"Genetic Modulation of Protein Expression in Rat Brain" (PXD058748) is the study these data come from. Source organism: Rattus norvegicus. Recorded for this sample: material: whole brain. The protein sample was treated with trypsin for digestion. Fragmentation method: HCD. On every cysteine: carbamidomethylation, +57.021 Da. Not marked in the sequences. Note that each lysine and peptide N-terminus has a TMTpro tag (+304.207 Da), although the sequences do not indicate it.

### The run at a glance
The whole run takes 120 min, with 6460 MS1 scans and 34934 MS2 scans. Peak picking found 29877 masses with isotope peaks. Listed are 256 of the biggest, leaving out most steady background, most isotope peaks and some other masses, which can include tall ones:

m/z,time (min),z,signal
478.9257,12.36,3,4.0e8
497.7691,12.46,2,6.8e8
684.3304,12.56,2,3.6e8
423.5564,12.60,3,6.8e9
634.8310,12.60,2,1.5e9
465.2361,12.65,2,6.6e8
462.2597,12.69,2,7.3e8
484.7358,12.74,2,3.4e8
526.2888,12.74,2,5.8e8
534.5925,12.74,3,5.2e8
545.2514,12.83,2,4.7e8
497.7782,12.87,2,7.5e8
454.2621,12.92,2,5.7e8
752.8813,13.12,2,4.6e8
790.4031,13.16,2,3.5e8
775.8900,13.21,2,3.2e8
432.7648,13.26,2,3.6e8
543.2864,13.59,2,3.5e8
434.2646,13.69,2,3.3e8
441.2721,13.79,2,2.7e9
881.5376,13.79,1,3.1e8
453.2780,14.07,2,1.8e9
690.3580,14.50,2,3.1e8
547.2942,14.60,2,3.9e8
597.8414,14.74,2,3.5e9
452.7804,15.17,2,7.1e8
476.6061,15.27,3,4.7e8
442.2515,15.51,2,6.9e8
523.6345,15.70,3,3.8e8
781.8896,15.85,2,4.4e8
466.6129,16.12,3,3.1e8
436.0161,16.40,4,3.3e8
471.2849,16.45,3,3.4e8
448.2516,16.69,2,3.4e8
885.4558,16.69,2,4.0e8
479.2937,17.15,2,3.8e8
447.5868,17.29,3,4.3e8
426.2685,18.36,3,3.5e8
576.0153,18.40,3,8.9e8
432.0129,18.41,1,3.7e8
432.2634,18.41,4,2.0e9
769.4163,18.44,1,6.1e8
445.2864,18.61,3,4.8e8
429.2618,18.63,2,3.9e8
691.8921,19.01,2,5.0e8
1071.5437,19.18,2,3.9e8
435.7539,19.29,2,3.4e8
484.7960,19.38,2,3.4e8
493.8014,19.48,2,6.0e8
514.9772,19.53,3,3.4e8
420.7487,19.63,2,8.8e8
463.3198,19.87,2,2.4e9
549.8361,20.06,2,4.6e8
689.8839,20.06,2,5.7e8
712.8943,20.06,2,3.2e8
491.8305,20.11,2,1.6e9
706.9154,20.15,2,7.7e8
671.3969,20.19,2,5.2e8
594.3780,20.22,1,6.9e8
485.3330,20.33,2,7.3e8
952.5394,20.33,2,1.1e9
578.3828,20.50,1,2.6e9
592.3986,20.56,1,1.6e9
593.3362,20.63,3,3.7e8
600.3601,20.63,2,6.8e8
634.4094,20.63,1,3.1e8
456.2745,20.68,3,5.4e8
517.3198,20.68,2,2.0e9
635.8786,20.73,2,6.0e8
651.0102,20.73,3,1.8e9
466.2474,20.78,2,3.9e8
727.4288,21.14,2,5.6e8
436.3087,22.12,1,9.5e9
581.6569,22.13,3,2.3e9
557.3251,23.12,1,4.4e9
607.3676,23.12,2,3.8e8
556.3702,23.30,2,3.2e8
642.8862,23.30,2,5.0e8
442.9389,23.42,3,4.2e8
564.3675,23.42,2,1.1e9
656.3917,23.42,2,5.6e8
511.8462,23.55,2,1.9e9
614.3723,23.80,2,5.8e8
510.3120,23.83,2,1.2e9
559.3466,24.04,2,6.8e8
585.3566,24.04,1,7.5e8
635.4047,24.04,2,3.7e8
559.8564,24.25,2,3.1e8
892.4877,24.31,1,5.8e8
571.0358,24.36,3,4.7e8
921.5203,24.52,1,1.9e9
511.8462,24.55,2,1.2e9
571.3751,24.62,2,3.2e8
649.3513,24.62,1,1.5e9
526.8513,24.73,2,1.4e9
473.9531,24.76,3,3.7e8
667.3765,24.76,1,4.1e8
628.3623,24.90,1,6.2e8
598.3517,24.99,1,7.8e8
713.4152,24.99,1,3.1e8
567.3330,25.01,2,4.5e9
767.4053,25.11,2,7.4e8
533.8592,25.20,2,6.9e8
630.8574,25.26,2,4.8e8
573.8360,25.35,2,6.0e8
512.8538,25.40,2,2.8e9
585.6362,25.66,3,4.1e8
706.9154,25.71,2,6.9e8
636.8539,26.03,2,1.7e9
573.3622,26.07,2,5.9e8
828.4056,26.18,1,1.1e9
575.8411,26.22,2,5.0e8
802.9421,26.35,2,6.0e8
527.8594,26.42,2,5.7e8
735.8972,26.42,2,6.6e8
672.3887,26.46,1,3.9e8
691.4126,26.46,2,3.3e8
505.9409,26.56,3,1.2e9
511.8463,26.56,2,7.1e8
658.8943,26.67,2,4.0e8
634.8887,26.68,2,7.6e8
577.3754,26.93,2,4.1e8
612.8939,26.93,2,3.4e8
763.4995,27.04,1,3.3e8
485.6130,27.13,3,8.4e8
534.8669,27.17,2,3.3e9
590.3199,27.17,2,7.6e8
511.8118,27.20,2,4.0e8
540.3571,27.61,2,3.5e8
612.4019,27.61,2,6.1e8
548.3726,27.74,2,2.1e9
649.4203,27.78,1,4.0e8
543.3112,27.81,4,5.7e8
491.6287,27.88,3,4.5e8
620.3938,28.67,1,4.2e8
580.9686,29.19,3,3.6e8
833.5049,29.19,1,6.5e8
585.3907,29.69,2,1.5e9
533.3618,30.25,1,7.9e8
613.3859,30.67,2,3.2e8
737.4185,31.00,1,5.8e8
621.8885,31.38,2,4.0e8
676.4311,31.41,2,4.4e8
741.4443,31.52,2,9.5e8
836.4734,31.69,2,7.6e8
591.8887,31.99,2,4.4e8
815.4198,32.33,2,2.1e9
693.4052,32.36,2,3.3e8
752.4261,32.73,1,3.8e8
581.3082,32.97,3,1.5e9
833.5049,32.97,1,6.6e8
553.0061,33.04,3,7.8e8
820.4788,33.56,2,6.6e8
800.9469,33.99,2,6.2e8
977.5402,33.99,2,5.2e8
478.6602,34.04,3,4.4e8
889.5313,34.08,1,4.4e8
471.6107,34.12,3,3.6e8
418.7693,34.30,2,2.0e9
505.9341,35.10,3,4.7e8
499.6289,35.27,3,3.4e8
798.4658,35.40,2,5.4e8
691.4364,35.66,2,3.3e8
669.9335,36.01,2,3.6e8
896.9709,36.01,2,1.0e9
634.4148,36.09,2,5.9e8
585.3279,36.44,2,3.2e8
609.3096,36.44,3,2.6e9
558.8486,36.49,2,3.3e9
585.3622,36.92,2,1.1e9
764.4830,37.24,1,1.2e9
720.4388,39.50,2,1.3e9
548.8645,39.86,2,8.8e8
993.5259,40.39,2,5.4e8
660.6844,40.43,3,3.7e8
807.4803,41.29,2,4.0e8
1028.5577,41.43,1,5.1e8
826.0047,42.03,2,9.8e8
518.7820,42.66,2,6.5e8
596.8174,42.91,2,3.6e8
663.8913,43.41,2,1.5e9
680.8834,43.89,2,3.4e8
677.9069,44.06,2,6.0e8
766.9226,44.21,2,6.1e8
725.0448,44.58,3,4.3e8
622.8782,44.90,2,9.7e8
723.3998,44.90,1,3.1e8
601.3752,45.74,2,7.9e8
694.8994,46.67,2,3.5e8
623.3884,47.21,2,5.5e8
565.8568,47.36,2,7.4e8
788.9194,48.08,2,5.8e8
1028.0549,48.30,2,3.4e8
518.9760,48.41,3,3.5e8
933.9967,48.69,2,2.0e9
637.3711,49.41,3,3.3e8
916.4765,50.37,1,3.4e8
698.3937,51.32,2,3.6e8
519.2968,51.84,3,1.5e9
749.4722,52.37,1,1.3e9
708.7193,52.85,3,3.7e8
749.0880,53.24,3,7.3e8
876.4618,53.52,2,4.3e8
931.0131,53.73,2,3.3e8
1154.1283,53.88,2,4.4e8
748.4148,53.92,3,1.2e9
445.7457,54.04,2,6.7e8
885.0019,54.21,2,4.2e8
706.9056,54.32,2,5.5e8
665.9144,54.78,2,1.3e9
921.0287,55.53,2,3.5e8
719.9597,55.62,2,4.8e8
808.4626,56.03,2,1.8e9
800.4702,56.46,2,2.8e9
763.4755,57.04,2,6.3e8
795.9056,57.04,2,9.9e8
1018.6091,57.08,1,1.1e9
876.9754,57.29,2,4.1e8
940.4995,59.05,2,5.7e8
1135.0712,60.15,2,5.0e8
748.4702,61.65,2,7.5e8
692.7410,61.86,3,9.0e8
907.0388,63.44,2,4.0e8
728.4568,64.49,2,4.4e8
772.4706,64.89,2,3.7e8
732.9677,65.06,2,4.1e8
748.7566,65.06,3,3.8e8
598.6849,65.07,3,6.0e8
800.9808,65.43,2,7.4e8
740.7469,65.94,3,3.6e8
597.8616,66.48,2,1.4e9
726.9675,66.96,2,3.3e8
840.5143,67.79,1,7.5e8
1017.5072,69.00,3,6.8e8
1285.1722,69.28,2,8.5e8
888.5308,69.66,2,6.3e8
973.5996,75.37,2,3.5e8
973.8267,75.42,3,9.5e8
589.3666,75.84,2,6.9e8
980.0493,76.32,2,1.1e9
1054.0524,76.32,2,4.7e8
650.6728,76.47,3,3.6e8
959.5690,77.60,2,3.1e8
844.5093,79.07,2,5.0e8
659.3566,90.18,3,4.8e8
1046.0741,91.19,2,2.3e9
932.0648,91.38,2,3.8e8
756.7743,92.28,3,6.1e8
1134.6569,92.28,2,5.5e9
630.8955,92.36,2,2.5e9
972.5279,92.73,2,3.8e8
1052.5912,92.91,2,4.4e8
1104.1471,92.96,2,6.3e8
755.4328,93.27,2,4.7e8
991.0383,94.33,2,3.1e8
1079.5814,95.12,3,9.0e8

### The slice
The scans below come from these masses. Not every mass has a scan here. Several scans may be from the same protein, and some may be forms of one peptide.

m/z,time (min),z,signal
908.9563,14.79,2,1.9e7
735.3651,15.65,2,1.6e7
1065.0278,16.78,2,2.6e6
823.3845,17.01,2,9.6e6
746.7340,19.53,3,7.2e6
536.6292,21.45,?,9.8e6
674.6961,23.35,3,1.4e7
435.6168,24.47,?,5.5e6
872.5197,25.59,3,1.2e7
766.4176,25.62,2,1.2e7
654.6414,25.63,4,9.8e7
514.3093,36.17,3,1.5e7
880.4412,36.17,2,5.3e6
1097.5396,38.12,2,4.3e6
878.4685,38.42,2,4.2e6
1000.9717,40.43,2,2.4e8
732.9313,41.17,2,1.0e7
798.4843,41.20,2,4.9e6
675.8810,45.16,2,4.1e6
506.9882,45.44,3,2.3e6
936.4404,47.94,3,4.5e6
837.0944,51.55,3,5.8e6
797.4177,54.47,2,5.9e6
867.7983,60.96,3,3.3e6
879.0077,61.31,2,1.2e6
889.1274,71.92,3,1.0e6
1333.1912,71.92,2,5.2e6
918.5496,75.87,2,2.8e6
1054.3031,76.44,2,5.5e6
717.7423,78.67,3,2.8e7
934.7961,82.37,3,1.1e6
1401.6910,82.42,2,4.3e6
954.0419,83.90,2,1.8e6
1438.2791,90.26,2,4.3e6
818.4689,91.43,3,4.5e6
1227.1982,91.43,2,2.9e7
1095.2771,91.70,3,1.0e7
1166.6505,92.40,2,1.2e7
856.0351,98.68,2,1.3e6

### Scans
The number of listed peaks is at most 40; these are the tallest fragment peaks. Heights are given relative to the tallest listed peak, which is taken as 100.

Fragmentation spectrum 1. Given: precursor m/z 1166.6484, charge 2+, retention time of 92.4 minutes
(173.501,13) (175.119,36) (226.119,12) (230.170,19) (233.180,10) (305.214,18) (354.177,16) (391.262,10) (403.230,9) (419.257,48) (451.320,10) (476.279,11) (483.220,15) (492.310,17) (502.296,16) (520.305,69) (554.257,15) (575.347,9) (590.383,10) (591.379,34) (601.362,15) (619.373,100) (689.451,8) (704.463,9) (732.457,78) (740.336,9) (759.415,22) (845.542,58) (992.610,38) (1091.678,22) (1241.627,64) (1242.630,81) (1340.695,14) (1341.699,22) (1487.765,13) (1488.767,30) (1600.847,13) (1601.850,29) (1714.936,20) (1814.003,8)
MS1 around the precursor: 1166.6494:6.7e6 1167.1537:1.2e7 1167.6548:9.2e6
Assignments: y(1) = 175.119; y(3) = 403.230; y(4) = 502.296; y(6) = 759.415; y(10) = 1241.627; y(11) = 1340.695; y(12) = 1487.765; y(13) = 1600.847; b(1) = 419.257; b(2) = 520.305; b(3) = 619.373; b(4) = 732.457; b(5) = 845.542; b(6) = 992.610; b(7) = 1091.678; b(3)-H2O = 601.362; a(1) = 391.262; a(2) = 492.310; a(3) = 591.379; a(4) = 704.463; internal-PQ = 226.119; internal-PQQ = 354.177; internal-PQQE = 483.220; internal-PQQEA = 554.257; internal-PQQEAW = 740.336; cleaved tag = 305.214; y(10) M+1 = 1242.630; y(11) M+1 = 1341.699
Matches:
1. NTVILFVPQQEAWVVER	0.99

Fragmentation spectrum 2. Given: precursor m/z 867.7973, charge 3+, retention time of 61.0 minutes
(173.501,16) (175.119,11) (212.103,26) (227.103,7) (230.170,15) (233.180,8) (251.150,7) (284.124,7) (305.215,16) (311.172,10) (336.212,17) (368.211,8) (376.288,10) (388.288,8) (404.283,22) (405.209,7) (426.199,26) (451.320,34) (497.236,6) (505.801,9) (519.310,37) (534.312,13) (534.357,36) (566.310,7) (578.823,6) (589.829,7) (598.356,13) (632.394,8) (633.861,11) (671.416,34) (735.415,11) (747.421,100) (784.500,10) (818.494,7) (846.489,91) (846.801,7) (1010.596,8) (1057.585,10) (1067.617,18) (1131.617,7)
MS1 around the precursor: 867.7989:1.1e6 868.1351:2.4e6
Assignments: y(1) = 451.320; y(2) = 598.356; y(3) = 735.415; y(3)²⁺ = 368.211; y(7) = 1131.617; y(7)²⁺ = 566.310; b(1) = 404.283; b(2) = 519.310; b(3) = 632.394; b(4) = 747.421; b(5) = 846.489; b(7) = 1057.585; y(2)-CH4SO = 534.357; y(3)-CH4SO = 671.416; y(3)-CH4SO²⁺ = 336.212; y(4)-CH4SO = 784.500; y(6)-CH4SO = 1010.596; y(7)-CH4SO = 1067.617; y(7)-CH4SO²⁺ = 534.312; a(1) = 376.288; a(5) = 818.494; internal-PN = 212.103; internal-PE = 227.103; internal-LH = 251.150; internal-GPE = 284.124; internal-VPN = 311.172; internal-DVPN = 426.199; internal-PNVDA = 497.236; cleaved tag = 305.215
Matches:
1. VDIDVPNVDAQGPELHM[+15.9949]K	0.99

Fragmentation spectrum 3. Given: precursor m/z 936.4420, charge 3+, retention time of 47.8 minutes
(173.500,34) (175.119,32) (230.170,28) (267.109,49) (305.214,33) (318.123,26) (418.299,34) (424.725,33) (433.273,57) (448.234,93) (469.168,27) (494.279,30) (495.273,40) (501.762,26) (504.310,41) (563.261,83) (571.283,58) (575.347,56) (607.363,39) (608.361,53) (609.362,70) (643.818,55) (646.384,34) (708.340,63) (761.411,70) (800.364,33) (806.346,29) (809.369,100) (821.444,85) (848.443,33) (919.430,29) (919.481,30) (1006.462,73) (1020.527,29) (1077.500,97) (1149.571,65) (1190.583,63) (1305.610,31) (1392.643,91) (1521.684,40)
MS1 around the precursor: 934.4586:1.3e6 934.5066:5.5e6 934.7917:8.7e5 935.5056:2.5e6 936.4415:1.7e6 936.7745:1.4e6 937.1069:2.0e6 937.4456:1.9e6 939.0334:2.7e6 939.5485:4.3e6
Assignments: y(1) = 175.119; y(3) = 448.234; y(4) = 563.261; y(6) = 806.346; y(7) = 919.430; y(8) = 1006.462; y(9) = 1077.500; y(10) = 1190.583; y(11) = 1305.610; y(12) = 1392.643; y(13) = 1521.684; b(1) = 433.273; b(2) = 504.310; b(3) = 575.347; b(4) = 646.384; b(5) = 761.411; b(6) = 848.443; b(7) = 919.481; b(8) = 1020.527; b(9) = 1149.571; b(10)²⁺ = 643.818; b(11)²⁺ = 708.340; b(13)²⁺ = 809.369; y(2)-NH3 = 318.123; b(13)-H2O²⁺ = 800.364; internal-EH = 267.109; internal-HESD = 469.168; cleaved tag = 305.214
Matches:
1. QAAADSATEHESDIASLQDDLCR	0.99

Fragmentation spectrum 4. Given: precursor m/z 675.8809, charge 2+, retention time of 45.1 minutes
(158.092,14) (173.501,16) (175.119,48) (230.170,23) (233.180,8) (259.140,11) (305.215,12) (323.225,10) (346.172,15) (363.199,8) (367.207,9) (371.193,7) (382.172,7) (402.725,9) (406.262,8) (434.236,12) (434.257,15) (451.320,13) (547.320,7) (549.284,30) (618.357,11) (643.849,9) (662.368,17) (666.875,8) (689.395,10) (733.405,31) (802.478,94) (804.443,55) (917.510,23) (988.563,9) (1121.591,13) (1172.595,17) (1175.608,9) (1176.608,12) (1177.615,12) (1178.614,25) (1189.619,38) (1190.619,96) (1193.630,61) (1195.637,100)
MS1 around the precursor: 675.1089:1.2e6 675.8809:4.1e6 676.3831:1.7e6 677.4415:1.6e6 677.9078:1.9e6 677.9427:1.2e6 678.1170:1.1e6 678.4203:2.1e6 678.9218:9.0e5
Assignments: y(1) = 175.119; y(3) = 363.199; y(4) = 434.236; y(5) = 547.320; y(6) = 618.357; y(7) = 689.395; y(8) = 802.478; b(1) = 434.257; b(2) = 549.284; b(3) = 662.368; b(4) = 733.405; b(5) = 804.443; b(7) = 988.563; y(1)-NH3 = 158.092; y(2)-NH3 = 259.140; y(3)-NH3 = 346.172; a(1) = 406.262; parent-H2O²⁺ = 666.875; internal-DLAA = 371.193; cleaved tag = 305.215
Matches:
1. EDLAALASTR	0.99

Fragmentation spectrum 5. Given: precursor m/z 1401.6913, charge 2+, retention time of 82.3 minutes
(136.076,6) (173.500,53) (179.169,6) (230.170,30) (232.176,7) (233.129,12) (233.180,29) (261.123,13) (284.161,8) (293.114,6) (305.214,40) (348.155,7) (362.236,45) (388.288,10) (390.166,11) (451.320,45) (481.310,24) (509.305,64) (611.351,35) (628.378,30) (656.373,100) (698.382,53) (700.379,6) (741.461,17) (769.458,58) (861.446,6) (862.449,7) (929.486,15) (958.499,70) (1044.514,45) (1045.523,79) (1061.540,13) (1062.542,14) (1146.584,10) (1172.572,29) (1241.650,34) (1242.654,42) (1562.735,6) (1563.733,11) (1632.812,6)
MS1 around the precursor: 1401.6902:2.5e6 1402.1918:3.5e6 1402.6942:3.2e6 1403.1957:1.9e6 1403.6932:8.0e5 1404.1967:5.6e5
Assignments: y(1) = 451.320; y(2) = 611.351; y(3) = 698.382; y(4) = 861.446; y(5) = 958.499; y(6) = 1045.523; y(8) = 1241.650; b(1) = 362.236; b(2) = 509.305; b(3) = 656.373; b(4) = 769.458; b(5) = 929.486; b(6) = 1044.514; b(7) = 1172.572; a(2) = 481.310; a(3) = 628.378; a(4) = 741.461; internal-PY-CO = 233.129; internal-PY = 261.123; internal-PVS = 284.161; internal-YE = 293.114; internal-SPY = 348.155; internal-PYE = 390.166; Y immonium = 136.076; cleaved tag = 305.214; y(8) M+1 = 1242.654
Matches:
1. GFFICDQPYEPVSPYSCK	0.99

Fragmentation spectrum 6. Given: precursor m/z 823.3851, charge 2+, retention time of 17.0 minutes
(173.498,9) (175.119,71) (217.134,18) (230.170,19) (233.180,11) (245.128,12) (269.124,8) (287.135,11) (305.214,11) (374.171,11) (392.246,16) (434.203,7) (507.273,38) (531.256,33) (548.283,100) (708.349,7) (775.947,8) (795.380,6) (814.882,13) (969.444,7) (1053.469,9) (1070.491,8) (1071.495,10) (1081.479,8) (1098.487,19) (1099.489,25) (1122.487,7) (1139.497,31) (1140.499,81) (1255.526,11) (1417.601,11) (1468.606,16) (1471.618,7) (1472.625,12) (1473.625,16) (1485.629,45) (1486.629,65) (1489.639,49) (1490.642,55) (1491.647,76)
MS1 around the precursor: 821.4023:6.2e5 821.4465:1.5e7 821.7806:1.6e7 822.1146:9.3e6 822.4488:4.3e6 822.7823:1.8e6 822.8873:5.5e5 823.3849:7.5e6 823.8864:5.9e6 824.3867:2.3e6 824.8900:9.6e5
Assignments: y(1) = 175.119; y(4) = 548.283; y(11) = 1139.497; b(1) = 392.246; b(2) = 507.273; b(5) = 708.349; b(6) = 795.380; b(8) = 969.444; b(9) = 1098.487; y(2)-NH3 = 287.135; y(3)-NH3 = 434.203; y(4)-NH3 = 531.256; y(6)-NH3²⁺ = 374.171; a(9) = 1070.491; cleaved tag = 305.214; a(9) M+1 = 1071.495; b(9) M+1 = 1099.489
Matches:
1. SDSGGSSSEPFER	0.99

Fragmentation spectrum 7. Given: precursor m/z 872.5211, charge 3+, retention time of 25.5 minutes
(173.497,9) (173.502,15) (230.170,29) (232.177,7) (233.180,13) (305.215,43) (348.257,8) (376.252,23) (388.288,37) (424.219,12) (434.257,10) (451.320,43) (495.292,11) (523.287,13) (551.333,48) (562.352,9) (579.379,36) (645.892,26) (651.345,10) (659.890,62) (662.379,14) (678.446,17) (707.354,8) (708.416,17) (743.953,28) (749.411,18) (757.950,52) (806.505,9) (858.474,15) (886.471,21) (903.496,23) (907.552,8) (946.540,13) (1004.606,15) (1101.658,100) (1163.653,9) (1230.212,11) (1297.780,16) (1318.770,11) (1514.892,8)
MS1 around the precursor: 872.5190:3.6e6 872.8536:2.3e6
Assignments: y(1) = 451.320; y(2) = 579.379; y(3) = 678.446; y(4) = 806.505; y(5) = 907.552; y(6) = 1004.606; y(7) = 1101.658; y(7)²⁺ = 551.333; y(9) = 1297.780; b(1) = 376.252; b(4) = 662.379; b(5) = 749.411; b(6) = 886.471; b(7) = 1318.770; b(7)²⁺ = 659.890; b(8)²⁺ = 708.416; b(9) = 1514.892; b(9)²⁺ = 757.950; y(2)-NH3 = 562.352; a(1) = 348.257; a(6) = 858.474; internal-PPTQ = 424.219; internal-PPTQV = 523.287; internal-PPTQVQ = 651.345; cleaved tag = 305.215
Matches:
1. ATGQSHKPVPPTQVQK	0.99

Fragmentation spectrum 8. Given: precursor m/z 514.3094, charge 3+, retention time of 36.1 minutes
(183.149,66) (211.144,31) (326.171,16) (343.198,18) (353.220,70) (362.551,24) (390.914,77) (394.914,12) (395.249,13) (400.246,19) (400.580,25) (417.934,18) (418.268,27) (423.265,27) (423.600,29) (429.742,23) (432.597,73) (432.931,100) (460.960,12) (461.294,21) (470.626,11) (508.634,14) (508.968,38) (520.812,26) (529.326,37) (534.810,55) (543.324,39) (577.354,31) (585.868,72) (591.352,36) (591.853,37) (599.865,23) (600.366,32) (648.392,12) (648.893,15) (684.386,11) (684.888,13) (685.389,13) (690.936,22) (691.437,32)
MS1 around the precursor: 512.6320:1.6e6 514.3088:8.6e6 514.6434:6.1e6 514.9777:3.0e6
Assignments: y(3) = 343.198; b(6)²⁺ = 543.324; b(7)²⁺ = 599.865; b(8)²⁺ = 648.392; y(3)-NH3 = 326.171; b(4)-NH3²⁺ = 429.742; b(6)-NH3²⁺ = 534.810; b(7)-NH3²⁺ = 591.352; parent-NH3³⁺ = 508.634; b(7)-NH3²⁺ M+1 = 591.853; b(7)²⁺ M+1 = 600.366; b(8)²⁺ M+1 = 648.893
Matches:
1. REERPLIPIN	0.90

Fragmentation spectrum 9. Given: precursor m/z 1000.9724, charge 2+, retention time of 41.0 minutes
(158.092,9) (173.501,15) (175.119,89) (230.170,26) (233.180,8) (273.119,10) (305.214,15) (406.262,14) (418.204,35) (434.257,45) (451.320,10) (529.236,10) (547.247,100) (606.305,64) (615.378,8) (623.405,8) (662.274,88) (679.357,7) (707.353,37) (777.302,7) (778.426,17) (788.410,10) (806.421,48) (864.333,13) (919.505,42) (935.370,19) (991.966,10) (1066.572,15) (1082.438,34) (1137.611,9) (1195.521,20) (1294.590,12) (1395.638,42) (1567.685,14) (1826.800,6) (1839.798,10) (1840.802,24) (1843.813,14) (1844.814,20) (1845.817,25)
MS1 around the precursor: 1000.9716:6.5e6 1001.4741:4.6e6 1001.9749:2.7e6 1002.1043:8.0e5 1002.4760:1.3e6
Assignments: y(1) = 175.119; y(3) = 418.204; y(4) = 547.247; y(5) = 662.274; y(6) = 777.302; y(7) = 864.333; y(8) = 935.370; y(9) = 1082.438; y(10) = 1195.521; y(11) = 1294.590; y(12) = 1395.638; y(14) = 1567.685; b(1) = 434.257; b(3) = 606.305; b(4) = 707.353; b(5) = 806.421; b(6) = 919.505; b(7) = 1066.572; b(8) = 1137.611; y(1)-NH3 = 158.092; y(2)-NH3 = 273.119; y(4)-H2O = 529.236; b(5)-H2O = 788.410; a(1) = 406.262; a(4) = 679.357; a(5) = 778.426; parent-H2O²⁺ = 991.966; cleaved tag = 305.214
Matches:
1. EGDTVIFASDDEQDR	0.99

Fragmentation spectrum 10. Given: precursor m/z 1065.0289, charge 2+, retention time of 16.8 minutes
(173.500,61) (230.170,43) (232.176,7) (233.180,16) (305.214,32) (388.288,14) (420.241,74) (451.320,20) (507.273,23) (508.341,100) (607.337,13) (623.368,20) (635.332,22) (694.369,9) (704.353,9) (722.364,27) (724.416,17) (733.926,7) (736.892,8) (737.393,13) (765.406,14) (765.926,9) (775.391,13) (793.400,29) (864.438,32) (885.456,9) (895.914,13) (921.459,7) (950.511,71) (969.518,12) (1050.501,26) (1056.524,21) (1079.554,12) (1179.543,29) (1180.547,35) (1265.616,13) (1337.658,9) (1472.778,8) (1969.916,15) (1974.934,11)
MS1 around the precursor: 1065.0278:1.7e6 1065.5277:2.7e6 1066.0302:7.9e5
Assignments: y(1) = 451.320; y(2) = 508.341; y(3) = 623.368; y(4) = 724.416; y(6) = 950.511; y(7) = 1079.554; y(9) = 1265.616; y(11)²⁺ = 704.353; b(1) = 420.241; b(2) = 507.273; b(3) = 635.332; b(4) = 722.364; b(5) = 793.400; b(6) = 864.438; b(7) = 921.459; b(8) = 1050.501; b(9) = 1179.543; b(5)-H2O = 775.391; a(3) = 607.337; a(4) = 694.369; a(5) = 765.406; parent-NH3²⁺ = 1056.524; cleaved tag = 305.214; b(9) M+1 = 1180.547
Matches:
1. DSQSAAGEEPETDGK	0.99

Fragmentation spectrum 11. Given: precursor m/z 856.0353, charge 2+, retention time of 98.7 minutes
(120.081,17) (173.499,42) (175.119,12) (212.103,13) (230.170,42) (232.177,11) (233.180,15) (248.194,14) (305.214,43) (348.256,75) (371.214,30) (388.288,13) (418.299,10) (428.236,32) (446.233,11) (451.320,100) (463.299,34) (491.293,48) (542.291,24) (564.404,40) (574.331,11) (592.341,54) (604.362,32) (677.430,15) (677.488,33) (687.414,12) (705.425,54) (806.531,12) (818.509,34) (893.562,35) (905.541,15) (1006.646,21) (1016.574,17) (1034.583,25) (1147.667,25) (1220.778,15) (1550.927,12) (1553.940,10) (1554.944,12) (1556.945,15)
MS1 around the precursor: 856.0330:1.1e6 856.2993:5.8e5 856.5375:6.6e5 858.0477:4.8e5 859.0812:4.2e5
Assignments: y(1) = 451.320; y(2) = 564.404; y(3) = 677.488; y(4) = 806.531; y(5) = 893.562; y(6) = 1006.646; y(8) = 1220.778; b(1) = 491.293; b(2) = 592.341; b(3) = 705.425; b(4) = 818.509; b(5) = 905.541; b(6) = 1034.583; b(7) = 1147.667; b(2)-H2O = 574.331; b(3)-H2O = 687.414; b(6)-H2O = 1016.574; a(1) = 463.299; a(3) = 677.430; cleaved tag = 305.214
Matches:
1. WTIISELLK	0.99

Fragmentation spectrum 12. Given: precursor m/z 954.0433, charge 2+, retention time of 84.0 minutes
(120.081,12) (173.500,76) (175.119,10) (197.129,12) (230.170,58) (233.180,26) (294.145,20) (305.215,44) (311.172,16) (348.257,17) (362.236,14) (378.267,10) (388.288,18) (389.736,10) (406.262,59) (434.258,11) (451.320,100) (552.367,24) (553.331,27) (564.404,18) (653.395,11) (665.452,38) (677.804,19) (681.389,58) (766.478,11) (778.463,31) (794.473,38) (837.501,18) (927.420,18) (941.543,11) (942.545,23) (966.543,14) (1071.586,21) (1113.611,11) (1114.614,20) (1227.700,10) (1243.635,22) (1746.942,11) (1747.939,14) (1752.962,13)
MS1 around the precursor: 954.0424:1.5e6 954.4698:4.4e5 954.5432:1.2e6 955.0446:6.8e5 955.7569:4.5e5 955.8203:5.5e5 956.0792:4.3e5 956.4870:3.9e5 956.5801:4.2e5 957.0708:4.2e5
Assignments: y(1) = 451.320; y(2) = 564.404; y(3) = 665.452; y(5) = 837.501; y(6) = 966.543; y(7) = 1113.611; b(1) = 406.262; b(2) = 553.331; b(3) = 681.389; b(4) = 794.473; b(5) = 941.543; a(1) = 378.267; a(3) = 653.395; a(4) = 766.478; F immonium = 120.081; cleaved tag = 305.215
Matches:
1. TFQLFEGDTLK	0.99

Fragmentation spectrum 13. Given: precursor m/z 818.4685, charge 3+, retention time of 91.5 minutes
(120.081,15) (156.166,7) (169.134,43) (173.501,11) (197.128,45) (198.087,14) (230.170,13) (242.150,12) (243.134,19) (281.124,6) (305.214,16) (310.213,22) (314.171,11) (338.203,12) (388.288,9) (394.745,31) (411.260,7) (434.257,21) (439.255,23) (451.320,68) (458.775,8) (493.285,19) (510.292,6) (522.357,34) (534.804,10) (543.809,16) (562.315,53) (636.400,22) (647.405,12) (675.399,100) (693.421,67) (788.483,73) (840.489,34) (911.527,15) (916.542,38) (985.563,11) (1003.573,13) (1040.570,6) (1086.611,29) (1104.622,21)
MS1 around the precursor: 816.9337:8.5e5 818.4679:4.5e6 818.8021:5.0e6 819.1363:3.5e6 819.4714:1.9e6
Assignments: y(1) = 451.320; y(2) = 522.357; y(3) = 636.400; y(4) = 693.421; y(5) = 840.489; y(6) = 911.527; y(7) = 1040.570; b(1) = 434.257; b(2) = 562.315; b(3) = 675.399; b(4) = 788.483; b(5) = 916.542; b(6) = 1003.573; b(7) = 1104.622; b(6)-H2O = 985.563; b(7)-H2O = 1086.611; a(3) = 647.405; internal-PV-CO = 169.134; internal-PV = 197.128; internal-QL = 242.150; internal-LE = 243.134; internal-PVL = 310.213; internal-LEA = 314.171; internal-TPVL = 411.260; internal-PVLE = 439.255; internal-PVLEA = 510.292; F immonium = 120.081; cleaved tag = 305.214
Matches:
1. EQLLQSTPVLEAFGNAK	0.99

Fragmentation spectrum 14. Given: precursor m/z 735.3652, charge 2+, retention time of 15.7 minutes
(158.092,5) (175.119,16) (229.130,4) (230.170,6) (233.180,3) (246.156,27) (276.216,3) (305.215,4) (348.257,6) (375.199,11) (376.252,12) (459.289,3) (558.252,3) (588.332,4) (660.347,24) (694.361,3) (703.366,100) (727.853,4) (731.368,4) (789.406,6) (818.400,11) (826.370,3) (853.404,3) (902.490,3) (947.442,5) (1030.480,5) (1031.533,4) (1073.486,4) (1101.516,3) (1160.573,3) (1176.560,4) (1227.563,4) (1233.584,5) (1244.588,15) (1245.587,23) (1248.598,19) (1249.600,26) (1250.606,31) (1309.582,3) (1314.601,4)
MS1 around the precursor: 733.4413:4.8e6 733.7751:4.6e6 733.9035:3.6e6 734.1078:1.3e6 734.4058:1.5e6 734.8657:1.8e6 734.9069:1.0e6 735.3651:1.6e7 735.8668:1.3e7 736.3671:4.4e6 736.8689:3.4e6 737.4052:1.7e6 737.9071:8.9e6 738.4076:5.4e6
Assignments: y(1) = 175.119; y(2) = 246.156; y(3) = 375.199; y(6) = 731.368; y(7) = 818.400; y(8) = 947.442; b(1) = 376.252; b(5) = 853.404; y(1)-NH3 = 158.092; y(2)-NH3 = 229.130; y(9)-CH4SO = 1030.480; b(2)-CH4SO = 459.289; b(3)-CH4SO = 588.332; b(5)-CH4SO = 789.406; b(6)-CH4SO = 902.490; b(7)-CH4SO = 1031.533; b(8)-CH4SO = 1160.573; a(1) = 348.257; parent-CH4SO²⁺ = 703.366; cleaved tag = 305.215
Matches:
1. AM[+15.9949]ESNLEEAR	0.99

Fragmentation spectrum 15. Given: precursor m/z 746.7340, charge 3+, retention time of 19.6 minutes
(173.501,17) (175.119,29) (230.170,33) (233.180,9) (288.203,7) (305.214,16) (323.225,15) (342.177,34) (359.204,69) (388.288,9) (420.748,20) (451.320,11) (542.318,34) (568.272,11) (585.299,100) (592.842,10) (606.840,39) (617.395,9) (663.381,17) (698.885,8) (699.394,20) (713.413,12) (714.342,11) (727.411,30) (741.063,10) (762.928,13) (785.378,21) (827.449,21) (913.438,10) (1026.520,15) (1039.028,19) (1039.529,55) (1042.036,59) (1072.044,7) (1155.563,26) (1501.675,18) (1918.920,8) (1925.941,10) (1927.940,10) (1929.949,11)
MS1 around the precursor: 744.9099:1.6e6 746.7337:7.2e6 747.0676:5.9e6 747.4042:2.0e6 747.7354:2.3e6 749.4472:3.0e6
Assignments: y(1) = 175.119; y(3) = 359.204; y(5) = 585.299; y(6) = 714.342; y(7) = 785.378; y(8) = 913.438; y(9) = 1026.520; y(10) = 1155.563; y(14) = 1501.675; b(5)²⁺ = 542.318; b(6)²⁺ = 606.840; b(7)²⁺ = 663.381; b(8)²⁺ = 727.411; b(9)²⁺ = 762.928; b(10)²⁺ = 827.449; y(3)-NH3 = 342.177; y(5)-NH3 = 568.272; parent-NH3³⁺ = 741.063; cleaved tag = 305.214
Matches:
1. KGSSDELQAEPEPSR	0.99

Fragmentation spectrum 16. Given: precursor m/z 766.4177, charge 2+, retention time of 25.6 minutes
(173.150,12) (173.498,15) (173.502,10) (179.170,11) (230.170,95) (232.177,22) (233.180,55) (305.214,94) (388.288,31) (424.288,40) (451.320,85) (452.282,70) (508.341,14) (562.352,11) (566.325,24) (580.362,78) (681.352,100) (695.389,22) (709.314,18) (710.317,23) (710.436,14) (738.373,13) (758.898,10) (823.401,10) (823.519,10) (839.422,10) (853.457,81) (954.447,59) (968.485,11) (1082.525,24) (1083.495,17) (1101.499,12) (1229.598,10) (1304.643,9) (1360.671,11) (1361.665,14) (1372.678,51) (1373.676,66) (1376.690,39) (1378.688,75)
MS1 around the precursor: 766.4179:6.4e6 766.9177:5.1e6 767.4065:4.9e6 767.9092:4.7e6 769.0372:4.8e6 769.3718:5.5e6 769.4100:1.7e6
Assignments: y(1) = 451.320; y(2) = 508.341; y(4) = 710.436; y(5) = 823.519; b(3) = 709.314; cleaved tag = 305.214
Matches:
1. CEDLTTGK	0.90
Another precursor seems to contribute: FNDGTDEK [z=2] - b(2) = 566.325; y(2) = 580.362; b(3) = 681.352; y(3) = 695.389; b(4) = 738.373; b(5) = 839.422; y(5) = 853.457; b(6) = 954.447; y(6) = 968.485; y(7) = 1082.525; b(7) = 1083.495

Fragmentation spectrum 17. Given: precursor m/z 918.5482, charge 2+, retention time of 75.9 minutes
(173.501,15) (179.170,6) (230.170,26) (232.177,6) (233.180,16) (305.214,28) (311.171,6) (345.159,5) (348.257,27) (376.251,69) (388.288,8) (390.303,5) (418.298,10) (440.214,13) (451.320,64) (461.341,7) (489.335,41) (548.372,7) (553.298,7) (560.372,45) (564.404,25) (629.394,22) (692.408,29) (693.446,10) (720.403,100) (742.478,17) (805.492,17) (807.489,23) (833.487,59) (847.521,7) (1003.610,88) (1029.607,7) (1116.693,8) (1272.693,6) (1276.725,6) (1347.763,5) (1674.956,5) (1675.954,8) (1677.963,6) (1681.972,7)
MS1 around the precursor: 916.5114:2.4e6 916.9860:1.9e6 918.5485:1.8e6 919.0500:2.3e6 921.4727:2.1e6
Assignments: y(1) = 451.320; y(2) = 564.404; y(3) = 693.446; y(4) = 807.489; y(6) = 1003.610; y(7) = 1116.693; y(8) = 1276.725; y(9) = 1347.763; b(1) = 376.251; b(2) = 489.335; b(3) = 560.372; b(4) = 720.403; b(5) = 833.487; b(7) = 1029.607; b(9) = 1272.693; a(1) = 348.257; a(2) = 461.341; a(4) = 692.408; a(5) = 805.492; internal-PVN = 311.171; internal-LAC = 345.159; internal-PVNE = 440.214; internal-PVNEL = 553.298; cleaved tag = 305.214
Matches:
1. ALACIPVNELK	0.99

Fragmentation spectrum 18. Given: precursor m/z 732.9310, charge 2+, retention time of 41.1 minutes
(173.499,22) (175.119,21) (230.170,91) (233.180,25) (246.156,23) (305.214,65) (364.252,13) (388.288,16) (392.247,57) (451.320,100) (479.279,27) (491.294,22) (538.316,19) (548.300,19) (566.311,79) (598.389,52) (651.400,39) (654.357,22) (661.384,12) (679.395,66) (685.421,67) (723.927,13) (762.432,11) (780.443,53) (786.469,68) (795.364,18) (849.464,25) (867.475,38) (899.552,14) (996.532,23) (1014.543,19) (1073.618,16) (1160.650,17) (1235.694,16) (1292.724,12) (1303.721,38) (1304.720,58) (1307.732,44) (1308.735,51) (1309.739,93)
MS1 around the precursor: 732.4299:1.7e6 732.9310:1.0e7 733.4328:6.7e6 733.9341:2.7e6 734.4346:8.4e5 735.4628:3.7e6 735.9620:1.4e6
Assignments: y(1) = 451.320; y(2) = 598.389; y(3) = 685.421; y(4) = 786.469; y(5) = 899.552; y(7) = 1073.618; b(1) = 392.247; b(2) = 479.279; b(3) = 566.311; b(4) = 679.395; b(5) = 780.443; b(6) = 867.475; b(7) = 1014.543; b(3)-H2O = 548.300; b(4)-H2O = 661.384; b(5)-H2O = 762.432; b(6)-H2O = 849.464; b(7)-H2O = 996.532; a(1) = 364.252; a(3) = 538.316; a(4) = 651.400; parent-H2O²⁺ = 723.927; cleaved tag = 305.214
Matches:
1. SSSITSFK	0.99

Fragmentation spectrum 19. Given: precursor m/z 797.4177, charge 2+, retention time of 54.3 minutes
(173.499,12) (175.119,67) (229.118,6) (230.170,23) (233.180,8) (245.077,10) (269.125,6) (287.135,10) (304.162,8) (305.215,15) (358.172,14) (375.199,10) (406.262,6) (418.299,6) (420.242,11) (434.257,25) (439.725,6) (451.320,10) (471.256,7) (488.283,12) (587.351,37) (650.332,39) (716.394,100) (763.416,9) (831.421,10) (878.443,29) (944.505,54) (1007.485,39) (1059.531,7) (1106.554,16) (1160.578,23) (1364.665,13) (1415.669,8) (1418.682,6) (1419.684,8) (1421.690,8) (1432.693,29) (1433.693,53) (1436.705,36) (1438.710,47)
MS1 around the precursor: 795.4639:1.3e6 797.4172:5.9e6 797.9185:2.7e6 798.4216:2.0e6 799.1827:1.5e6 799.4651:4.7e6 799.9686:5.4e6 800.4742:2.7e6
Assignments: y(1) = 175.119; y(2) = 304.162; y(3) = 375.199; y(4) = 488.283; y(5) = 587.351; y(6) = 716.394; y(7) = 831.421; y(8) = 944.505; y(9) = 1059.531; y(10) = 1160.578; b(1) = 434.257; b(3) = 650.332; b(4) = 763.416; b(5) = 878.443; b(6) = 1007.485; b(7) = 1106.554; y(2)-NH3 = 287.135; y(3)-NH3 = 358.172; y(4)-NH3 = 471.256; a(1) = 406.262; internal-DI = 229.118; internal-DE = 245.077; cleaved tag = 305.215
Matches:
1. ETDIDEVLAER	0.99

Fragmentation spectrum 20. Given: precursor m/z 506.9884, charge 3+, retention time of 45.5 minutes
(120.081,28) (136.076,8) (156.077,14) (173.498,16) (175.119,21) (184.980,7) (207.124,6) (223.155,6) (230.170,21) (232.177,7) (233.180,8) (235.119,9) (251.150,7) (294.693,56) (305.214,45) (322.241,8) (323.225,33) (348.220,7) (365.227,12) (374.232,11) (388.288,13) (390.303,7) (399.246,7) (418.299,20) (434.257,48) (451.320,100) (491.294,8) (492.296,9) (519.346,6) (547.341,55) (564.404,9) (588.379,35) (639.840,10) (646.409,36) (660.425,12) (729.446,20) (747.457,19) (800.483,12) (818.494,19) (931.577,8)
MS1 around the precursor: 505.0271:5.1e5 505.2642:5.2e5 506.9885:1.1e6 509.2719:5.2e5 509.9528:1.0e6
Assignments: y(1) = 451.320; y(2) = 588.379; y(2)²⁺ = 294.693; b(1) = 434.257; b(2) = 547.341; b(3) = 646.409; b(4) = 747.457; b(5) = 818.494; b(6) = 931.577; b(4)-H2O = 729.446; b(5)-H2O = 800.483; a(2) = 519.346; internal-LH-CO = 223.155; internal-LH = 251.150; cleaved tag = 305.214
Matches:
1. ELVTALHK	0.99

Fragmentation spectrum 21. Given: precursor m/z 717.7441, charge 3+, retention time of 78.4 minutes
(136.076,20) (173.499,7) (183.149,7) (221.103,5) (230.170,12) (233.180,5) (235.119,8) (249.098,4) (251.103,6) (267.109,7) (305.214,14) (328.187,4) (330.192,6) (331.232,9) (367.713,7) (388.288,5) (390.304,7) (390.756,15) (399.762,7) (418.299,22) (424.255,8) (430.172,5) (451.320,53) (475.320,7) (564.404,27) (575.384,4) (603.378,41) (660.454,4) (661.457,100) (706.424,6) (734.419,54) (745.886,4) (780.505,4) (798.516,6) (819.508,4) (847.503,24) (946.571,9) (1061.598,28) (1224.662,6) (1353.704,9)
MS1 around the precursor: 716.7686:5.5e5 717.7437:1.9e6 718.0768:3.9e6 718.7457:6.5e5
Assignments: y(1) = 451.320; y(2) = 564.404; y(3) = 661.457; y(3)²⁺ = 331.232; y(4) = 798.516; y(4)²⁺ = 399.762; b(1) = 418.299; b(2) = 475.320; b(3) = 603.378; b(4) = 734.419; b(5) = 847.503; b(6) = 946.571; b(7) = 1061.598; b(8) = 1224.662; b(9) = 1353.704; b(10)²⁺ = 745.886; y(4)-H2O = 780.505; a(1) = 390.304; a(3) = 575.384; a(4) = 706.424; a(5) = 819.508; internal-HP = 235.119; internal-EH-H2O = 249.098; internal-EH = 267.109; internal-IVD = 328.187; internal-YEH = 430.172; Y immonium = 136.076; cleaved tag = 305.214
Matches:
1. LGQMIVDYEHPLK	0.99

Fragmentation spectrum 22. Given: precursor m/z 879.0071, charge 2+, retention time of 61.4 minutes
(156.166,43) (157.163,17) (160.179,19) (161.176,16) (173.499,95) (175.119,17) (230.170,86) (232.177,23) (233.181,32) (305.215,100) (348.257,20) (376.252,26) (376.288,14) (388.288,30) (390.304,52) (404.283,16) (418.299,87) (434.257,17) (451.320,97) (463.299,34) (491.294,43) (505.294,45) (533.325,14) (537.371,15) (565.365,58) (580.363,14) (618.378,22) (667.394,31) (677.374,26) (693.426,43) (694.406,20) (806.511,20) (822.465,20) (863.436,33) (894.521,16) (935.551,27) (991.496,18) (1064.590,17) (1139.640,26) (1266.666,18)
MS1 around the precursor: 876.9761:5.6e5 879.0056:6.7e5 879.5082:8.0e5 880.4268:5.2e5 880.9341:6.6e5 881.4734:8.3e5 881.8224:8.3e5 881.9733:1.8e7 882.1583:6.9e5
Assignments: y(1) = 451.320; y(3) = 694.406; y(4) = 822.465; y(6) = 1064.590; b(1) = 418.299; b(2) = 565.365; b(3) = 693.426; b(4) = 806.511; b(5) = 935.551; y(3)-NH3 = 677.374; a(1) = 390.304; a(2) = 537.371; cleaved tag = 305.215
Matches:
1. IFQLEQENK	0.95

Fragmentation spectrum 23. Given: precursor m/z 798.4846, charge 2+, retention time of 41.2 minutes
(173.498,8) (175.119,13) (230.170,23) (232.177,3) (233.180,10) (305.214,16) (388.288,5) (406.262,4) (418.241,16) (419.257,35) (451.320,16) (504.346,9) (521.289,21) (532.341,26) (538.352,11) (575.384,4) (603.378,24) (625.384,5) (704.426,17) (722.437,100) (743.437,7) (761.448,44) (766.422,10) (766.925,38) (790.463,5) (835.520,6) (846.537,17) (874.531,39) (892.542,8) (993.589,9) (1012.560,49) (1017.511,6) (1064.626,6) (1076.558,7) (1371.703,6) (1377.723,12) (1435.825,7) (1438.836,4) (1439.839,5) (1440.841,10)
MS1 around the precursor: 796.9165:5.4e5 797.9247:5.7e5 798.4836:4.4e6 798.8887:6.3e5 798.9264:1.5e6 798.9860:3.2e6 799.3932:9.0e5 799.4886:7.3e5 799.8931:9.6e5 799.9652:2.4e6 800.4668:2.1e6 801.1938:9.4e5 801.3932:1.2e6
Assignments: y(1) = 451.320; y(2) = 538.352; y(3) = 625.384; y(4) = 722.437; y(5) = 835.520; y(6) = 892.542; b(1) = 419.257; b(4) = 704.426; b(5) = 761.448; b(6) = 874.531; b(5)-H2O = 743.437; a(6) = 846.537; cleaved tag = 305.214
Matches:
1. NSVVGLPSSK	0.99

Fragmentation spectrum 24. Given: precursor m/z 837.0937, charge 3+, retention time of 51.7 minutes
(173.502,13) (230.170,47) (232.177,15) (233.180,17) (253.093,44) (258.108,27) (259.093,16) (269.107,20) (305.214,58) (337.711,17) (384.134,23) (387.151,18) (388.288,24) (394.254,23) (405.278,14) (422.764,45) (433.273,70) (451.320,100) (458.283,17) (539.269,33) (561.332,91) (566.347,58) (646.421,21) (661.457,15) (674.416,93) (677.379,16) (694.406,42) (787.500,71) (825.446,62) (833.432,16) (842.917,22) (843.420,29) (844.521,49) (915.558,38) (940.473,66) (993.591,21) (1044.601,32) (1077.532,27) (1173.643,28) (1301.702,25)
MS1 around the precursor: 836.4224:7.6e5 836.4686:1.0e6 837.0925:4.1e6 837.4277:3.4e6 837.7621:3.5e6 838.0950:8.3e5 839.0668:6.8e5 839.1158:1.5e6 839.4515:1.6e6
Assignments: y(1) = 451.320; y(2) = 566.347; y(3) = 694.406; y(4) = 825.446; y(5) = 940.473; y(6) = 1077.532; y(6)²⁺ = 539.269; b(1) = 433.273; b(2) = 561.332; b(3) = 674.416; b(4) = 787.500; b(5) = 844.521; b(6) = 915.558; b(7) = 1044.601; b(8) = 1173.643; b(9) = 1301.702; b(12)²⁺ = 842.917; y(3)-NH3 = 677.379; a(1) = 405.278; a(3) = 646.421; internal-HD = 253.093; internal-EQ = 258.108; internal-EE = 259.093; internal-MH = 269.107; internal-MHD = 384.134; internal-EEQ = 387.151; cleaved tag = 305.214; b(12)²⁺ M+1 = 843.420
Matches:
1. QQLLGAEEQMHDMQDK	0.99

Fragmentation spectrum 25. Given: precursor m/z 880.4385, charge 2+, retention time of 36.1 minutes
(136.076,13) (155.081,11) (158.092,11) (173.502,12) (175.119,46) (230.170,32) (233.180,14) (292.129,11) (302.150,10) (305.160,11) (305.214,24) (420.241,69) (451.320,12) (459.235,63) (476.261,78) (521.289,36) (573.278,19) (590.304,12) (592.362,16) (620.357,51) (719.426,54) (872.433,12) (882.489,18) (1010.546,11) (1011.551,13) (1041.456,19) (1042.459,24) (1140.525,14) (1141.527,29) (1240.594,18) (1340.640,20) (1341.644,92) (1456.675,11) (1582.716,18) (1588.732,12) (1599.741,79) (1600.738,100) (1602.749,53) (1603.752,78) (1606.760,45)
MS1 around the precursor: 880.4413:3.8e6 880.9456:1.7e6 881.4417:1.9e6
Assignments: y(1) = 175.119; y(4) = 476.261; y(5) = 590.304; y(8) = 1041.456; y(9) = 1140.525; y(11) = 1340.640; b(1) = 420.241; b(2) = 521.289; b(3) = 620.357; b(4) = 719.426; b(5) = 882.489; b(6) = 1010.546; y(1)-NH3 = 158.092; y(2)-NH3 = 305.160; y(4)-NH3 = 459.235; y(5)-NH3 = 573.278; a(3) = 592.362; internal-PG = 155.081; internal-YQ = 292.129; internal-PGF = 302.150; Y immonium = 136.076; cleaved tag = 305.214; b(6) M+1 = 1011.551; y(8) M+1 = 1042.459
Matches:
1. DTVVYQCNPGFR	0.99

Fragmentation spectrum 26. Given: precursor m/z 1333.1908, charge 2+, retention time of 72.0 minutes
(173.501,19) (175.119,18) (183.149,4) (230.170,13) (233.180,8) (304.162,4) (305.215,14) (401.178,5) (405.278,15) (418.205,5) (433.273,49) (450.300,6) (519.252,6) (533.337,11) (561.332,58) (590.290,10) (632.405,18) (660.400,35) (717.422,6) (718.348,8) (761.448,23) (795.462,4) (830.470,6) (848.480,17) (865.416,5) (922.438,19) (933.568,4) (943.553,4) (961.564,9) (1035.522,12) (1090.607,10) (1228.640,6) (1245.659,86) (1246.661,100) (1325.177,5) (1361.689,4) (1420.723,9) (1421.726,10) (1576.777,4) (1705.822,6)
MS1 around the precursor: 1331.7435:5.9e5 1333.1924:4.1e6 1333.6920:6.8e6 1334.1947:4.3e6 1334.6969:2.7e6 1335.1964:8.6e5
Assignments: y(1) = 175.119; y(2) = 304.162; y(3) = 418.205; y(4) = 519.252; y(5) = 590.290; y(6) = 718.348; y(7) = 865.416; y(8) = 922.438; y(9) = 1035.522; y(11) = 1245.659; b(1) = 433.273; b(2) = 561.332; b(3) = 660.400; b(4) = 761.448; b(5) = 848.480; b(6) = 961.564; b(7) = 1090.607; b(10) = 1420.723; y(3)-NH3 = 401.178; y(11)-NH3 = 1228.640; b(5)-H2O = 830.470; b(6)-H2O = 943.553; a(1) = 405.278; a(2) = 533.337; a(3) = 632.405; a(6) = 933.568; cleaved tag = 305.215; y(11) M+1 = 1246.661; b(10) M+1 = 1421.726
Matches:
1. QQVTSLETNDPILGFQATNER	0.99

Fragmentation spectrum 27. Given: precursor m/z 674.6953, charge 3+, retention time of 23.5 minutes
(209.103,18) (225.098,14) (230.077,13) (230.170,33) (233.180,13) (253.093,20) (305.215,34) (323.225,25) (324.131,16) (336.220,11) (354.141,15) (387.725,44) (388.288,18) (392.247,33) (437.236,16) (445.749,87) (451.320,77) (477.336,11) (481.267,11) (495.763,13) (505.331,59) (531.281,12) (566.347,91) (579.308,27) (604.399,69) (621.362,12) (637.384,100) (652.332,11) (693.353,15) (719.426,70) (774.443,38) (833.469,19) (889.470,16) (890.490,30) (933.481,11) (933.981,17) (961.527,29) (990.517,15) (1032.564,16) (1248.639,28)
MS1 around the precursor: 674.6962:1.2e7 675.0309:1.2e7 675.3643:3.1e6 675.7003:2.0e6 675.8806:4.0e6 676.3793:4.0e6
Assignments: y(1) = 451.320; y(2) = 566.347; y(3) = 637.384; y(4) = 774.443; y(4)²⁺ = 387.725; y(5) = 889.470; y(6) = 990.517; y(6)²⁺ = 495.763; y(7)²⁺ = 531.281; y(10)²⁺ = 652.332; b(1) = 392.247; b(2) = 505.331; b(3) = 604.399; b(4) = 719.426; b(5) = 833.469; b(6) = 890.490; b(7) = 961.527; b(8) = 1032.564; b(10) = 1248.639; b(11)²⁺ = 693.353; a(2) = 477.336; internal-HA = 209.103; internal-DH-CO = 225.098; internal-DN = 230.077; internal-DH = 253.093; internal-DHA = 324.131; internal-TDH = 354.141; cleaved tag = 305.215
Matches:
1. SLVDNGAATDHADK	0.99

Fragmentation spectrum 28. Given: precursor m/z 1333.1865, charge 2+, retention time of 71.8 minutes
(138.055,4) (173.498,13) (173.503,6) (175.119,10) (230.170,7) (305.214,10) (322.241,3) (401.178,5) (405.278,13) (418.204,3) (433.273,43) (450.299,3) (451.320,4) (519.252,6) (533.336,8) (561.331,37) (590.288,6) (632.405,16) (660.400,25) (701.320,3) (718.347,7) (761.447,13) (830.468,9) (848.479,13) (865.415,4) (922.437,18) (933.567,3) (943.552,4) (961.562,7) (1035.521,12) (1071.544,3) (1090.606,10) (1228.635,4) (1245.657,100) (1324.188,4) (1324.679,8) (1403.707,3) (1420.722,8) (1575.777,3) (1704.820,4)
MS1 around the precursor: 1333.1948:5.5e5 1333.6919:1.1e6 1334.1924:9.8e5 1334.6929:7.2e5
Same precursor as scan 26 and at about the same time. Shared peaks include scan 26's y(3), y(4), y(5), y(6), y(7), y(8), y(9) and y(11).
Assignments: y(1) = 175.119; y(3) = 418.204; y(4) = 519.252; y(5) = 590.288; y(6) = 718.347; y(7) = 865.415; y(8) = 922.437; y(9) = 1035.521; y(11) = 1245.657; y(14) = 1575.777; y(15) = 1704.820; b(1) = 433.273; b(2) = 561.331; b(3) = 660.400; b(4) = 761.447; b(5) = 848.479; b(6) = 961.562; b(7) = 1090.606; b(10) = 1420.722; y(3)-NH3 = 401.178; y(6)-NH3 = 701.320; y(11)-NH3 = 1228.635; b(5)-H2O = 830.468; b(6)-H2O = 943.552; b(10)-NH3 = 1403.707; a(1) = 405.278; a(2) = 533.336; a(3) = 632.405; a(6) = 933.567; parent-H2O²⁺ = 1324.188; parent-NH3²⁺ = 1324.679; cleaved tag = 305.214
Matches:
1. QQVTSLETNDPILGFQATNER	0.99

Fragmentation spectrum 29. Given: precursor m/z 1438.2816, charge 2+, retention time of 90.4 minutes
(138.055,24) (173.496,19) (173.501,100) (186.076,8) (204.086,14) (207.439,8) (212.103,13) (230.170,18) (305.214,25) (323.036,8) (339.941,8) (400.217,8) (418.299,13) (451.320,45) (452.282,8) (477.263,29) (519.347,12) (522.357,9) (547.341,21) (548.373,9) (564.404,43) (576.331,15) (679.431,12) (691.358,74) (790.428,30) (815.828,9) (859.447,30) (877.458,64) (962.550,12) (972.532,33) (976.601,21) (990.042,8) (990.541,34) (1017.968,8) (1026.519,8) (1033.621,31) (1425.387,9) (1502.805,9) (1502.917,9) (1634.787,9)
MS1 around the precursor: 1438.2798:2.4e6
Assignments: y(1) = 451.320; y(2) = 564.404; y(3) = 679.431; y(6) = 976.601; y(7) = 1033.621; b(2) = 477.263; b(3) = 576.331; b(4) = 691.358; b(5) = 790.428; b(6) = 877.458; b(7) = 990.541; b(6)-H2O = 859.447; b(7)-H2O = 972.532; a(7) = 962.550; internal-PN = 212.103; cleaved tag = 305.214
Matches:
1. GDVDVSIPNVEGDLQGPSLDIK	0.99

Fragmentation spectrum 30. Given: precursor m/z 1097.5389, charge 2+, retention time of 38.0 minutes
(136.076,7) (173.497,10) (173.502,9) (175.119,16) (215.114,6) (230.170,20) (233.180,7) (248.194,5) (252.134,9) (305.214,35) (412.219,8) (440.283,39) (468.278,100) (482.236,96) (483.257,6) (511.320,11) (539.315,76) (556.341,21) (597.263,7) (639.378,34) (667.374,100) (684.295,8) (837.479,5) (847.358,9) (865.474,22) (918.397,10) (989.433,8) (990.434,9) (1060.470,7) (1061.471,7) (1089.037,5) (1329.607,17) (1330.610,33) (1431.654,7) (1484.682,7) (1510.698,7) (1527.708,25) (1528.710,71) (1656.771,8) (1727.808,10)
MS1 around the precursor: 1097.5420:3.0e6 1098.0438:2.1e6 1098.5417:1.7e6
Assignments: y(1) = 175.119; y(4) = 482.236; y(5) = 597.263; y(6) = 684.295; y(7) = 847.358; y(8) = 918.397; y(9) = 989.433; y(10) = 1060.470; y(13) = 1329.607; y(15) = 1527.708; b(1) = 468.278; b(2) = 539.315; b(3) = 667.374; b(5) = 865.474; y(2)-NH3 = 215.114; a(1) = 440.283; a(2) = 511.320; a(3) = 639.378; a(5) = 837.479; parent-NH3²⁺ = 1089.037; internal-PATAA = 412.219; internal-PATAAA = 483.257; Y immonium = 136.076; cleaved tag = 305.214; y(9) M+1 = 990.434; y(10) M+1 = 1061.471
Matches:
1. YAQPTPATAAAYSDSYGR	0.99

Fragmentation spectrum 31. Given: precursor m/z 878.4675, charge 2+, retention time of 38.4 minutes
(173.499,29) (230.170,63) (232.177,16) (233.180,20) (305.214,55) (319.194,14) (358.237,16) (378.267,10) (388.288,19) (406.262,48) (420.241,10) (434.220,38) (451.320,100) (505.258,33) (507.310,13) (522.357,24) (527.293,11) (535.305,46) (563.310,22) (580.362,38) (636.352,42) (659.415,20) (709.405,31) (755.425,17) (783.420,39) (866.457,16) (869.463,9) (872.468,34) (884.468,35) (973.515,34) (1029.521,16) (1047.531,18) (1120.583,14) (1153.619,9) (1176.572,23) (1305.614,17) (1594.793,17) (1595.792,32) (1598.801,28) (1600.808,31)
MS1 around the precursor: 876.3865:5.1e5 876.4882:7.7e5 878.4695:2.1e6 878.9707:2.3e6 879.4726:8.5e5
Assignments: y(1) = 451.320; y(2) = 580.362; y(3) = 709.405; y(4) = 872.468; y(5) = 973.515; y(6) = 1120.583; b(1) = 406.262; b(2) = 535.305; b(3) = 636.352; b(4) = 783.420; b(5) = 884.468; b(6) = 1047.531; b(7) = 1176.572; b(8) = 1305.614; b(5)-H2O = 866.457; b(6)-H2O = 1029.521; a(1) = 378.267; a(2) = 507.310; a(4) = 755.425; parent-H2O²⁺ = 869.463; cleaved tag = 305.214
Matches:
1. TETFTYEEK	0.99

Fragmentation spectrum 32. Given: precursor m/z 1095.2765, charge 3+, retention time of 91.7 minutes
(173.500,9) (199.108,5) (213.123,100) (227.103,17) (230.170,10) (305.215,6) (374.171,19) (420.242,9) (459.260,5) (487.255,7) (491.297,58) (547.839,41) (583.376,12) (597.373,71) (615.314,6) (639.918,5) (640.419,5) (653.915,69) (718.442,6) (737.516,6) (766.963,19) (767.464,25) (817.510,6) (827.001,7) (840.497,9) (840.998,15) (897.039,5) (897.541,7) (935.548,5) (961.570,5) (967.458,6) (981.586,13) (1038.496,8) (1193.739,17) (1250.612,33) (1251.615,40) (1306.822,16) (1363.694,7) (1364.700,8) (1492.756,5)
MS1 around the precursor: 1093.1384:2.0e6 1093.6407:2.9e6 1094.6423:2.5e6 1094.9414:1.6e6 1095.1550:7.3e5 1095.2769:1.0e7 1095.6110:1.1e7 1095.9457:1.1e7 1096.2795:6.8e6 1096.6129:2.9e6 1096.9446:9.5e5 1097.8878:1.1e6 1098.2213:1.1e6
Assignments: y(2) = 213.123; y(12) = 1250.612; y(13) = 1363.694; b(1) = 737.516; b(3) = 981.586; b(3)²⁺ = 491.297; b(4)²⁺ = 547.839; b(5) = 1193.739; b(5)²⁺ = 597.373; b(6) = 1306.822; b(6)²⁺ = 653.915; b(8)²⁺ = 766.963; b(9)²⁺ = 840.497; b(10)²⁺ = 897.039; internal-PE-CO = 199.108; internal-PE = 227.103; internal-PEF = 374.171; internal-LPEF = 487.255; internal-PEFLQ = 615.314; cleaved tag = 305.215; b(8)²⁺ M+1 = 767.464; b(9)²⁺ M+1 = 840.998; b(10)²⁺ M+1 = 897.541; y(12) M+1 = 1251.615; y(13) M+1 = 1364.700
Matches:
1. KEDLVLPEFLQLPSQRPGSQEAPP	0.90

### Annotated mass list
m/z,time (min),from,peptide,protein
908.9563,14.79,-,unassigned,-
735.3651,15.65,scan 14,AM[+15.9949]ESNLEEAR,Homer3
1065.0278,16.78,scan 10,DSQSAAGEEPETDGK,Prrc2a
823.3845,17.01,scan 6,SDSGGSSSEPFER,Prrc2a
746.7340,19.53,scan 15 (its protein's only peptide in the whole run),KGSSDELQAEPEPSR,Dlg1 (rests on one peptide)
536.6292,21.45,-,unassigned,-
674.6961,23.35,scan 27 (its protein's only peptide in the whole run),SLVDNGAATDHADK,Tanc2 (rests on one peptide)
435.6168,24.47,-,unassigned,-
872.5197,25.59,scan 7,ATGQSHKPVPPTQVQK,Cadps
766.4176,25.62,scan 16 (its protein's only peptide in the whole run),CEDLTTGK,Atrn (rests on one peptide)
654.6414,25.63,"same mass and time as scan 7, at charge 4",ATGQSHKPVPPTQVQK,Cadps
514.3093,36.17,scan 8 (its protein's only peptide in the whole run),REERPLIPIN,Fam171b (rests on one peptide)
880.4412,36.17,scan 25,DTVVYQCNPGFR,Csmd3
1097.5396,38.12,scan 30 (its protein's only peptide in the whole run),YAQPTPATAAAYSDSYGR,Rbfox1 (rests on one peptide)
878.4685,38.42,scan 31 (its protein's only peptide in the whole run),TETFTYEEK,Trak2 (rests on one peptide)
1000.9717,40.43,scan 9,EGDTVIFASDDEQDR,Cadps
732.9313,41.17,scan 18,SSSITSFK,Lcp1
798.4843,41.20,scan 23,NSVVGLPSSK,Kmt2d
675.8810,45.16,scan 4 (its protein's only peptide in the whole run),EDLAALASTR,Cep131 (rests on one peptide)
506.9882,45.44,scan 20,ELVTALHK,Kmt2d
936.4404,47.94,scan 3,QAAADSATEHESDIASLQDDLCR,Ccdc136
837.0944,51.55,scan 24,QQLLGAEEQMHDMQDK,Ccdc136
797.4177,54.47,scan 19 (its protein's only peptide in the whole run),ETDIDEVLAER,"RCG57798, isoform CRA_a (A6JHL9) (rests on one peptide)"
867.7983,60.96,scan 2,VDIDVPNVDAQGPELHM[+15.9949]K,Ahnak
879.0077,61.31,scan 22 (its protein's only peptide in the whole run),IFQLEQENK,Fgfr1op2 (rests on one peptide)
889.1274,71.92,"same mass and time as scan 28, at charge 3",QQVTSLETNDPILGFQATNER,Nudcd1
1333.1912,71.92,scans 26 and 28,QQVTSLETNDPILGFQATNER,Nudcd1
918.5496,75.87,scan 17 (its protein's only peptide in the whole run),ALACIPVNELK,Ngly1 (rests on one peptide)
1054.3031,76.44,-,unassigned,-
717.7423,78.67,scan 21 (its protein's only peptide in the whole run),LGQMIVDYEHPLK,Nckap1 (rests on one peptide)
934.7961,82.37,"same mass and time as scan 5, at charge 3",GFFICDQPYEPVSPYSCK,Eprs1
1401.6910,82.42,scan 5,GFFICDQPYEPVSPYSCK,Eprs1
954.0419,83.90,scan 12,TFQLFEGDTLK,a variant or close relative of Csmd3
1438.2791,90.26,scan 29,GDVDVSIPNVEGDLQGPSLDIK,Ahnak
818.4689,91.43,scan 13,EQLLQSTPVLEAFGNAK,Myo1b
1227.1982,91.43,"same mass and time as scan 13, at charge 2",EQLLQSTPVLEAFGNAK,Myo1b
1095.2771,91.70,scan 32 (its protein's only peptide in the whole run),KEDLVLPEFLQLPSQRPGSQEAPP,Rgs14 (rests on one peptide)
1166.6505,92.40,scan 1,NTVILFVPQQEAWVVER,Stoml2
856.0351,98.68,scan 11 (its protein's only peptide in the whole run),WTIISELLK,ND2 (rests on one peptide)

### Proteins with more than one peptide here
- Scans 2 and 29: 2 peptides of AHNAK nucleoprotein (Ahnak, A0ABK0LFP9). These scans cover residues 889-906 and 2670-2691 of its 5678 residues.
- Scans 3 and 24: 2 peptides of Coiled-coil domain containing 136 (Ccdc136, D4AAR7). These scans cover residues 267-289 and 413-428 of its 1249 residues.
- Scans 6 and 10: 2 peptides of Protein PRRC2A (Prrc2a, Q6MG48). These scans cover residues 360-374 and 760-772 of its 2161 residues.
- Scans 7 and 9: 2 peptides of Calcium-dependent secretion activator 1 (Cadps, Q62717). These scans cover residues 596-610 and 620-635 of its 1289 residues.
- Scans 12 and 25: 2 peptides of CUB and sushi domain-containing protein 3 (Csmd3, A0A8I6A4X5) or of its close relatives.
- Scans 20 and 23: 2 peptides of Histone-lysine N-methyltransferase 2D (Kmt2d, A0A0G2JVD6). These scans cover residues 1773-1780 and 2705-2714 of its 5544 residues.